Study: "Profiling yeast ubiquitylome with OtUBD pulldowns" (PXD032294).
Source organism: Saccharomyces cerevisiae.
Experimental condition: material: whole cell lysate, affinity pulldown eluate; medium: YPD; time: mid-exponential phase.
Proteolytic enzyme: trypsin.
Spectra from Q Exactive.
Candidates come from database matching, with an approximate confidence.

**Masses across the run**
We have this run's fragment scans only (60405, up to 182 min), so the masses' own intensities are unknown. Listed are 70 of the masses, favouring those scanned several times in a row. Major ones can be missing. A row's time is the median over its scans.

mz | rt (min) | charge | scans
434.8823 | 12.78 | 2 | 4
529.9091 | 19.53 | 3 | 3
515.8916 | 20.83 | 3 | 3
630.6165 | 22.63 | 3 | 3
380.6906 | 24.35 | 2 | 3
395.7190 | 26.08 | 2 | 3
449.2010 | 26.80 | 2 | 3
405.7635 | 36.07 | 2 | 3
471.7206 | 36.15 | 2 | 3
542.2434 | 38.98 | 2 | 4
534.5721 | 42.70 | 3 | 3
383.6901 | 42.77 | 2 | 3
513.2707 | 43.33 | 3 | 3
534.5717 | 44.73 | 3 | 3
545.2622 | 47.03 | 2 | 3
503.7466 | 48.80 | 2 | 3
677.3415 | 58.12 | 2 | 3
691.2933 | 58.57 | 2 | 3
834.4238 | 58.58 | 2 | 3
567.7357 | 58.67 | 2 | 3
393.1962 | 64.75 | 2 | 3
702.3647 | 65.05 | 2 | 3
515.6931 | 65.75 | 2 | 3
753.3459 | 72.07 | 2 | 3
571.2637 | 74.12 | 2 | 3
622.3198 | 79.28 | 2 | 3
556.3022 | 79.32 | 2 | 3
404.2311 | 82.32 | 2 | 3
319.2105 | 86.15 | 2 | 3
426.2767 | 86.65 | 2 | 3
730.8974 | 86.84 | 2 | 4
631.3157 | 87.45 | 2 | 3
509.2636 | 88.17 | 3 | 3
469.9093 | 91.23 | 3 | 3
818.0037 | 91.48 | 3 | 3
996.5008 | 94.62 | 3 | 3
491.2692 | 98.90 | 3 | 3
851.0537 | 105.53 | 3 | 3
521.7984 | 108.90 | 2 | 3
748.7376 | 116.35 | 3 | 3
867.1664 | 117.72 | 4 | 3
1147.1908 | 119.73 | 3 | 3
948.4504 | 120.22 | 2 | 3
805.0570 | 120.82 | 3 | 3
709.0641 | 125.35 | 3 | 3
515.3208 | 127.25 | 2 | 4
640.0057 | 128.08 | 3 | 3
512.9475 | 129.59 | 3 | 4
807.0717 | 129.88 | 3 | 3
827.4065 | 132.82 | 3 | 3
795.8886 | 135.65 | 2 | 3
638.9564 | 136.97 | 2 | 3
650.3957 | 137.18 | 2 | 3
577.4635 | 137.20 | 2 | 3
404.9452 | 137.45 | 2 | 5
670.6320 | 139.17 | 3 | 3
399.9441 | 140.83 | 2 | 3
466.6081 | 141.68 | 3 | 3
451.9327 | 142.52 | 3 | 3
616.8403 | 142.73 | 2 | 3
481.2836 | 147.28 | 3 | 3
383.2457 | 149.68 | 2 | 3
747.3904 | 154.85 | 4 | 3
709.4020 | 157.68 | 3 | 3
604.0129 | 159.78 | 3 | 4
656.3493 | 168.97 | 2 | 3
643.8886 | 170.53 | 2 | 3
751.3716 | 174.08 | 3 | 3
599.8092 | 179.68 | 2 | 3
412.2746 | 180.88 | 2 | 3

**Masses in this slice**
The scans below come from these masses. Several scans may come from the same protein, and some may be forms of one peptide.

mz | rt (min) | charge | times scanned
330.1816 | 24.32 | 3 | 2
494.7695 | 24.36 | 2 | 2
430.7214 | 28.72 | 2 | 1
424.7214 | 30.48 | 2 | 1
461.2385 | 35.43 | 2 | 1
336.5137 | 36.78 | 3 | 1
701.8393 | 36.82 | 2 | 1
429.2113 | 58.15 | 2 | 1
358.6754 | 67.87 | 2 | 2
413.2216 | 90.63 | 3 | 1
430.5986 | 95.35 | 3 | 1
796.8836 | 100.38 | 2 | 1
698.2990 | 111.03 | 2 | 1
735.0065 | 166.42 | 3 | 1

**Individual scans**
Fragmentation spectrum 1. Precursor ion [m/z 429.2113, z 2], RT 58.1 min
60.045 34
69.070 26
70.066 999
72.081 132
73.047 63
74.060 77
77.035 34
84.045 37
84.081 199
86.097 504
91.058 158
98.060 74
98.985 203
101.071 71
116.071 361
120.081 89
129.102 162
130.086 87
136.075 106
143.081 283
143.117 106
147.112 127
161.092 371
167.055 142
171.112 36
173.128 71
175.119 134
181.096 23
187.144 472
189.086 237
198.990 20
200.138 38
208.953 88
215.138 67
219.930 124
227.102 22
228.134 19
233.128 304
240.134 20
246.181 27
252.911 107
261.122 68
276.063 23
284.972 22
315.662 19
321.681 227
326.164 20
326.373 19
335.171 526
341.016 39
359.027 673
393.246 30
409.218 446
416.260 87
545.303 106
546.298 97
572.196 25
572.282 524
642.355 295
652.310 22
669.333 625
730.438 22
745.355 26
Hits:
* STPYSFR (fairly high, 90%)
From: Eukaryotic translation initiation factor 3 subunit A (RPG1, P38249)
Fragment matches: 70.066 is P immonium; 669.333 is y5; 335.171 is y5^2+; 572.282 is y4; 409.218 is y3; 161.092 is a2; 233.128 is int PY-28; 189.086 is b2; 175.119 is y1; 136.075 is Y immonium; 120.081 is F immonium; 74.060 is T immonium; 261.122 is int PY; 60.045 is a1; 652.310 is y5-17; 326.164 is y5-18^2+

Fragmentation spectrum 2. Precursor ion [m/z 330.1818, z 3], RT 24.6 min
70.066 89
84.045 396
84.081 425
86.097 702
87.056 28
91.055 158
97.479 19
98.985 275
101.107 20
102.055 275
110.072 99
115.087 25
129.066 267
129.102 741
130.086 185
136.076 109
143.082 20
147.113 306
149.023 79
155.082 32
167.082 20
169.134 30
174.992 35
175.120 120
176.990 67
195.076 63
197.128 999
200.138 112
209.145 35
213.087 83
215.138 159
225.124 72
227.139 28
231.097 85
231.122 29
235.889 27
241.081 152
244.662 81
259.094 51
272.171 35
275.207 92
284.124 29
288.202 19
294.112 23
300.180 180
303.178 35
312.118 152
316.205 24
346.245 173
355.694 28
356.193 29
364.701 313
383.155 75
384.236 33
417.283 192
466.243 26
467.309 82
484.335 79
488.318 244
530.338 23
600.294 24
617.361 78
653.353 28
Hits:
* EIEEAAAKK (high, 99%)
From: Eukaryotic translation initiation factor 3 subunit A (RPG1, P38249)
Fragment matches: 129.102 is y1-18; 86.097 is L/I immonium; 84.081 is K-17 immonium; 84.045 is E-18 immonium; 364.701 is y7-18^2+; 147.113 is y1; 102.055 is a1; 488.318 is y5; 417.283 is y4; 130.086 is y1-17; 300.180 is y6-18^2+; 346.245 is y3; 215.138 is a2; 275.207 is y2; 244.662 is y5^2+; 617.361 is y6; 225.124 is b2-18; 209.145 is y4^2+; 101.107 is K immonium

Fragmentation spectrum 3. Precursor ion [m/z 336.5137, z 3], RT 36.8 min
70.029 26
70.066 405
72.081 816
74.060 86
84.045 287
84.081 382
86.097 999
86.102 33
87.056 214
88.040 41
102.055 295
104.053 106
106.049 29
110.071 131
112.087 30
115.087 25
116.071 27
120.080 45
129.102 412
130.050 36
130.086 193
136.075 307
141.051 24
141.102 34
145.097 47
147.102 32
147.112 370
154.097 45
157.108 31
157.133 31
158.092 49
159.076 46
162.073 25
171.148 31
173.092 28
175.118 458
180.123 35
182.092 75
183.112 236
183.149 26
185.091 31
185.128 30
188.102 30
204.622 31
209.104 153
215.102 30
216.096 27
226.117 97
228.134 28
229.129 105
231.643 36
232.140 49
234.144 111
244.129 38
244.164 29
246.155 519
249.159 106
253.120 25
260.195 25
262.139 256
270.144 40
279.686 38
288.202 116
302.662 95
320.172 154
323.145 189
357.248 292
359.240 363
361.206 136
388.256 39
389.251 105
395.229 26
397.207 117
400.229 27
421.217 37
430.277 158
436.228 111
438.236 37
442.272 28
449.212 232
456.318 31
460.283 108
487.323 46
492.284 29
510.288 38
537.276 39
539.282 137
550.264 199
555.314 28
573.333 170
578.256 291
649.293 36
Hits:
* RYEEAIAR (high, 99%)
From: Eukaryotic translation initiation factor 3 subunit A (RPG1, P38249)
Fragment matches: 86.097 is L/I immonium; 246.155 is y2; 175.118 is y1; 359.240 is y3; 136.075 is Y immonium; 102.055 is E immonium; 578.256 is b4; 84.045 is E-18 immonium; 449.212 is b3; 550.264 is a4; 430.277 is y4; 320.172 is b2; 229.129 is y2-17; 158.092 is y1-17; 421.217 is a3; 649.293 is b5; 180.123 is y3^2+; 157.108 is y1-18; 112.087 is R-17 immonium

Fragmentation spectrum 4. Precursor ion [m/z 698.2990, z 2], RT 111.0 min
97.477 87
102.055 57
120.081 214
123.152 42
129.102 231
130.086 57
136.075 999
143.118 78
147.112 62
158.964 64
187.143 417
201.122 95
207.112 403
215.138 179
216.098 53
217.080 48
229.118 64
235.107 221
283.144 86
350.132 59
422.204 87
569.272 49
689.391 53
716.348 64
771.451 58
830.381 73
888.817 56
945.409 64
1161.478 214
Hits:
* YADTDNFFGSMK (high, 99%)
From: Protein SSH4 (SSH4, P32343)
Fragment matches: 136.075 is Y immonium; 207.112 is a2; 129.102 is y1-18; 235.107 is b2; 1161.478 is y10; 120.081 is F immonium; 422.204 is y4; 830.381 is y7; 945.409 is y8; 147.112 is y1; 350.132 is b3; 130.086 is y1-17; 569.272 is y5; 217.080 is int DT

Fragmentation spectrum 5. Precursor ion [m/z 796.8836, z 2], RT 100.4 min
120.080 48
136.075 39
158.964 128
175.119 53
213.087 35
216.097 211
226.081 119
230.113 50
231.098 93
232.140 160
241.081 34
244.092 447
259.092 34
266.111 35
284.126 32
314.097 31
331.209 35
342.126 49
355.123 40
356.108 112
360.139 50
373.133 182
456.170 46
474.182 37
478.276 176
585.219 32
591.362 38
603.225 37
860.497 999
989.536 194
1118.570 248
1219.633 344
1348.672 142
Hits: no reliable match

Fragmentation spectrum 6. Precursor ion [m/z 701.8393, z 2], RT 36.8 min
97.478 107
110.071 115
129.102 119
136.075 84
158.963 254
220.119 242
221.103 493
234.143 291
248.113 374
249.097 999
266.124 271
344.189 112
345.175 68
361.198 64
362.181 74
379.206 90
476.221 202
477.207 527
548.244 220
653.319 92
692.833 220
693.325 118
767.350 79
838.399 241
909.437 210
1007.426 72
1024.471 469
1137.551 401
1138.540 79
Hits:
* QHLDAANYQQSK (high, 99%)
From: Eukaryotic translation initiation factor 3 subunit A (RPG1, P38249)
Fragment matches: 249.097 is b2-17; 477.207 is b4-17; 1024.471 is y9; 1137.551 is y10; 248.113 is b2-18; 234.143 is y2; 266.124 is b2; 838.399 is y7; 692.833 is precursor-18^2+; 548.244 is b5-17; 909.437 is y8; 476.221 is b4-18; 129.102 is y1-18; 693.325 is precursor-17^2+; 110.071 is H immonium; 344.189 is y3-18; 653.319 is y5; 379.206 is b3; 136.075 is Y immonium; 362.181 is b3-17; 1007.426 is y9-17; 345.175 is y3-17; 361.198 is b3-18

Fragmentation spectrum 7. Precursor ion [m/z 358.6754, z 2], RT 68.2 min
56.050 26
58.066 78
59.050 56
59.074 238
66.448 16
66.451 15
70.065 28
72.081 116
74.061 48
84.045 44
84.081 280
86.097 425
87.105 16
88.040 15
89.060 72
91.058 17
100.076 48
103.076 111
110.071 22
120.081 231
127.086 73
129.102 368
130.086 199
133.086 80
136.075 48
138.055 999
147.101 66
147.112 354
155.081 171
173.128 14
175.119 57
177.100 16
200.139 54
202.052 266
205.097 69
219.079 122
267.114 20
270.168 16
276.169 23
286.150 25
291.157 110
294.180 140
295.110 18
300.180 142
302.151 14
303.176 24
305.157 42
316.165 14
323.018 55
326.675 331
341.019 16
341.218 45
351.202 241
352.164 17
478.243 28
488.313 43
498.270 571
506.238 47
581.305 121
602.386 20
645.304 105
Hits: none found

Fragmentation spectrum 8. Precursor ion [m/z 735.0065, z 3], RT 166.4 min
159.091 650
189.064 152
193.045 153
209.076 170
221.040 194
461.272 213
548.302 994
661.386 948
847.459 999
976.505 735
Hits:
* C[+45.9877]ATSGEGLYEGLEWLSNSLK (fairly high, 90%)
From: ADP-ribosylation factor 1 (ARF1, P11076)
Fragment matches: 847.459 is y7; 548.302 is y5; 661.386 is y6; 976.505 is y8; 159.091 is W immonium; 461.272 is y4; 221.040 is b2; 193.045 is a2

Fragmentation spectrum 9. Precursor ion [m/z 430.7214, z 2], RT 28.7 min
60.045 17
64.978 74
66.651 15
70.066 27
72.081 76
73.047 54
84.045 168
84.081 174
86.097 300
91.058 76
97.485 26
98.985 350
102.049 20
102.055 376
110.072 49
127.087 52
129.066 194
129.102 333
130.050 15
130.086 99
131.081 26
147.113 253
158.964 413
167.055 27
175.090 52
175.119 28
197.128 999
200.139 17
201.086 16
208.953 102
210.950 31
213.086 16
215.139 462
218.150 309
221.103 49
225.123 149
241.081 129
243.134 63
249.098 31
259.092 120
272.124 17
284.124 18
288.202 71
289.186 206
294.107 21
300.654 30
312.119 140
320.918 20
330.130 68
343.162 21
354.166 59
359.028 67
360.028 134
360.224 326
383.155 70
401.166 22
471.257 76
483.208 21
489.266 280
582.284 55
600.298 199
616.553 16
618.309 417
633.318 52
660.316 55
Relative to scan 2, the neutral mass is about 128.10 Da lighter. Recurring here: that scan's y1. Shifted by that mass: scan 2's y3 to 218.150 (y2 here), y4 to 289.186 (y3 here), y5 to 360.224 (y4 here), y6 to 489.266 (y5 here).
Hits:
* EIEEAAAK (high, 99%)
From: Eukaryotic translation initiation factor 3 subunit A (RPG1, P38249)
Fragment matches: 215.139 is a2; 618.309 is y6; 102.055 is a1; 129.102 is y1-18; 360.224 is y4; 218.150 is y2; 86.097 is L/I immonium; 489.266 is y5; 147.113 is y1; 289.186 is y3; 600.298 is y6-18; 84.081 is K-17 immonium; 84.045 is E-18 immonium; 225.123 is b2-18; 312.119 is int EEA-18; 241.081 is int EE-18; 259.092 is int EE; 130.086 is y1-17; 471.257 is y5-18; 330.130 is int EEA; 243.134 is b2; 354.166 is b3-18; 300.654 is y6-18^2+; 401.166 is int EEAA; 343.162 is int EAAA; 483.208 is b4-18; 272.124 is int EAA; 200.139 is y2-18; 201.086 is int EA

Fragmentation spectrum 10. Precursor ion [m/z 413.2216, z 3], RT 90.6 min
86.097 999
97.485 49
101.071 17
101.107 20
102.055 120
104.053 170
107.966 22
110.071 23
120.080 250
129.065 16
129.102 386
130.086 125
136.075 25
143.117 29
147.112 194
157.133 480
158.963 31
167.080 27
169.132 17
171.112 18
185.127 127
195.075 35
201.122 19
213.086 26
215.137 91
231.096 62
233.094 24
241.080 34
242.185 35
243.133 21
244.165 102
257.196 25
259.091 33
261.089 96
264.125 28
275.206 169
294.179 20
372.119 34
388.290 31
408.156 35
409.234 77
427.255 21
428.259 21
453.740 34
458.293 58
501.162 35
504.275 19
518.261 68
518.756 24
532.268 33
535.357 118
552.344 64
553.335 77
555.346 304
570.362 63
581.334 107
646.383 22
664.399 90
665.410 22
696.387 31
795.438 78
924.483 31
Hits:
* ALEEMEFIKK (high, 99%)
From: RNA polymerase-associated protein CTR9 (CTR9, P89105)
Fragment matches: 86.097 is L/I immonium; 157.133 is a2; 129.102 is y1-18; 120.080 is F immonium; 147.112 is y1; 104.053 is M immonium; 275.206 is y2; 185.127 is b2; 130.086 is y1-17; 102.055 is E immonium; 535.357 is y4; 261.089 is int EM; 215.137 is int LE-28; 664.399 is y5; 795.438 is y6; 518.261 is y8-18^2+; 231.096 is int EE-28; 242.185 is int IK; 408.156 is int MEF; 241.080 is int EE-18; 453.740 is y7-18^2+; 259.091 is int EE; 388.290 is y3; 924.483 is y7; 257.196 is y2-18; 518.756 is y8-17^2+; 233.094 is int EM-28; 646.383 is y5-18; 243.133 is int LE; 101.107 is K immonium

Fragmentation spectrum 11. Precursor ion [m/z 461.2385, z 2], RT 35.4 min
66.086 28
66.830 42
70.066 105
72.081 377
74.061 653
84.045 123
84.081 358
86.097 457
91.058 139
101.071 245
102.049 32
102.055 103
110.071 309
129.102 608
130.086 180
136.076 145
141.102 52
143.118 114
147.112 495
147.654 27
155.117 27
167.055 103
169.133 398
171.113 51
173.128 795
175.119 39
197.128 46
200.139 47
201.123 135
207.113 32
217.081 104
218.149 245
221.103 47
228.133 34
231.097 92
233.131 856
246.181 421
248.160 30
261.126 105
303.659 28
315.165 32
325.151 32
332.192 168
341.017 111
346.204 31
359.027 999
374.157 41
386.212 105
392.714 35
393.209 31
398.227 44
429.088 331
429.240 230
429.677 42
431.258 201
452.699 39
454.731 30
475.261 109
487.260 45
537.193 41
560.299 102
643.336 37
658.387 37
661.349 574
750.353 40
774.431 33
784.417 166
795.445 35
Hits:
* M[+15.9949]ITEVNAK (high, 99%)
From: Eukaryotic translation initiation factor 3 subunit A (RPG1, P38249)
Fragment matches: 233.131 is a2; 74.061 is T immonium; 129.102 is y1-18; 661.349 is y6; 147.112 is y1; 86.097 is L/I immonium; 72.081 is V immonium; 84.081 is K-17 immonium; 218.149 is y2; 429.240 is precursor-64^2+; 431.258 is y4; 130.086 is y1-17; 332.192 is y3; 201.123 is y2-17; 84.045 is E-18 immonium; 261.126 is b2; 102.055 is E immonium; 560.299 is y5; 200.139 is y2-18; 197.128 is b2-64; 643.336 is y6-18; 774.431 is y7; 315.165 is y3-17

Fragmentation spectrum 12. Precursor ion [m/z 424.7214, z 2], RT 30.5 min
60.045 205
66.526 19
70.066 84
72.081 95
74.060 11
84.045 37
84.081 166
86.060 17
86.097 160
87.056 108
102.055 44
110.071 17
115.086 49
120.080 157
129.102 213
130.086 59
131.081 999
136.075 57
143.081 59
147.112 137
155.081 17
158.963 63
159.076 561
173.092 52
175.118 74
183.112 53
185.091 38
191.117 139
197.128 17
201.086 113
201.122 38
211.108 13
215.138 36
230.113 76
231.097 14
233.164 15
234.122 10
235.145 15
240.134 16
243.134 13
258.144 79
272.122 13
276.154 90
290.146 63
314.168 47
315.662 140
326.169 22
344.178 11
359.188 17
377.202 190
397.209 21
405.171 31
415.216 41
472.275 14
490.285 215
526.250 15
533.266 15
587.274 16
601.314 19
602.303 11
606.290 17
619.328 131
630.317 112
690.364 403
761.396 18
Hits:
* SAAEITEK (high, 99%)
From: ADP-ribosylation factor 1 (ARF1, P11076) (or a close relative)
Fragment matches: 131.081 is a2; 159.076 is b2; 690.364 is y6; 490.285 is y4; 129.102 is y1-18; 60.045 is a1; 377.202 is y3; 84.081 is K-17 immonium; 86.097 is L/I immonium; 147.112 is y1; 619.328 is y5; 201.086 is int AE; 276.154 is y2; 258.144 is y2-18; 230.113 is b3; 143.081 is int AA; 130.086 is y1-17; 173.092 is int AE-28; 115.086 is int AA-28; 314.168 is int AEI; 102.055 is E immonium; 415.216 is int AEIT; 84.045 is E-18 immonium; 215.138 is int IT; 326.169 is int EIT-18; 601.314 is y5-18; 761.396 is y7; 359.188 is y3-18; 197.128 is int IT-18; 472.275 is y4-18; 231.097 is int TE; 272.122 is int AAE; 243.134 is int EI; 344.178 is int EIT; 602.303 is y5-17; 74.060 is T immonium

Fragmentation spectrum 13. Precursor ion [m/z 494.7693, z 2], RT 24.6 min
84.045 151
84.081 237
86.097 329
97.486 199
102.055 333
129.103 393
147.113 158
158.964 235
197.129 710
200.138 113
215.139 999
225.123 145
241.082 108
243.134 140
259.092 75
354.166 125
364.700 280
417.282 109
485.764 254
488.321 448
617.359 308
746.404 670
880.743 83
Same neutral mass as scan 2, in a different charge state and at about the same time. Recurring here: that scan's y1, y4, y5 and y6.
Hits:
* EIEEAAAKK (high, 99%)
From: Eukaryotic translation initiation factor 3 subunit A (RPG1, P38249)
Fragment matches: 215.139 is a2; 746.404 is y7; 488.321 is y5; 129.103 is y1-18; 102.055 is a1; 86.097 is L/I immonium; 617.359 is y6; 364.700 is y7-18^2+; 485.764 is precursor-18^2+; 84.081 is K-17 immonium; 147.113 is y1; 84.045 is E-18 immonium; 225.123 is b2-18; 243.134 is b2; 354.166 is b3-18; 200.138 is int AK; 417.282 is y4; 241.082 is int EE-18; 259.092 is int EE

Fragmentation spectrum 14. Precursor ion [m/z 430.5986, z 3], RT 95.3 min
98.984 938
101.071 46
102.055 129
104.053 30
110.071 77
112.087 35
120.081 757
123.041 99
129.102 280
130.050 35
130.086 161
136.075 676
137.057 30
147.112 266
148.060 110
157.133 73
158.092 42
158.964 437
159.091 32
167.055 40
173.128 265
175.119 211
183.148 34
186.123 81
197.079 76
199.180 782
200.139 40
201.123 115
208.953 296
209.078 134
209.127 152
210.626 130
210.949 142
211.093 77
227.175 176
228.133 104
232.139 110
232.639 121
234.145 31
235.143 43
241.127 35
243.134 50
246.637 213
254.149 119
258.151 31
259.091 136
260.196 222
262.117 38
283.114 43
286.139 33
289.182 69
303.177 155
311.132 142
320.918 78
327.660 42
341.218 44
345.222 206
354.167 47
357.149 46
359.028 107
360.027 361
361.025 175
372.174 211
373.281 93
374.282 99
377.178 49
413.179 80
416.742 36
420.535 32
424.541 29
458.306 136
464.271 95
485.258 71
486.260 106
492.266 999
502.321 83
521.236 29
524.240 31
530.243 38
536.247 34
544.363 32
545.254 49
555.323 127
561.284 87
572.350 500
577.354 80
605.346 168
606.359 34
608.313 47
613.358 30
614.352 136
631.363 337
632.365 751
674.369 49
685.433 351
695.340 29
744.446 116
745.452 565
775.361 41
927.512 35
Hits:
* TRPHILNLLGR (high, 99%)
From: RNA polymerase-associated protein CTR9 (CTR9, P89105)
Fragment matches: 492.266 is b4; 572.350 is y5; 685.433 is y6; 246.637 is b4^2+; 175.119 is y1; 345.222 is y3; 605.346 is b5; 303.177 is b5^2+; 458.306 is y4; 555.323 is y5-17; 232.139 is y2; 464.271 is a4; 577.354 is a5; 110.071 is H immonium; 341.218 is int ILN; 158.092 is y1-17; 416.742 is b7^2+; 112.087 is R-17 immonium; 241.127 is b2-17

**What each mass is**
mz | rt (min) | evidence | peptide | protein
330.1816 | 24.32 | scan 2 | EIEEAAAKK | RPG1
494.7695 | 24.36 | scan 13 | EIEEAAAKK | RPG1
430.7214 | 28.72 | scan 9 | EIEEAAAK | RPG1
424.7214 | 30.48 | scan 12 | SAAEITEK | ARF1 (or a close relative)
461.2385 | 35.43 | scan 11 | M[+15.9949]ITEVNAK | RPG1
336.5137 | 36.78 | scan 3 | RYEEAIAR | RPG1
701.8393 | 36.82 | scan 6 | QHLDAANYQQSK | RPG1
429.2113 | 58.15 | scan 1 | STPYSFR | RPG1
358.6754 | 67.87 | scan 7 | no label | -
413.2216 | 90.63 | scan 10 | ALEEMEFIKK | CTR9
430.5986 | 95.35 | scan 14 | TRPHILNLLGR | CTR9
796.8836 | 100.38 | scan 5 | no label | -
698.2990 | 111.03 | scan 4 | YADTDNFFGSMK | SSH4
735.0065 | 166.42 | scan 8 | C[+45.9877]ATSGEGLYEGLEWLSNSLK | ARF1

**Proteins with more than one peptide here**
- Scans 1, 2, 3, 6, 9, 11 and 13: 6 peptides of Eukaryotic translation initiation factor 3 subunit A (RPG1, P38249). These scans cover residues 208-219, 672-679, 826-833 and 859-874 of its 964 residues.
- Scans 8 and 12: 2 peptides of ADP-ribosylation factor 1 (ARF1, P11076). These scans cover residues 135-142 and 159-178 of its 181 residues. 1 of the peptides could also come from a close relative.
- Scans 10 and 14: 2 peptides of RNA polymerase-associated protein CTR9 (CTR9, P89105). These scans cover residues 488-497 and 766-776 of its 1077 residues.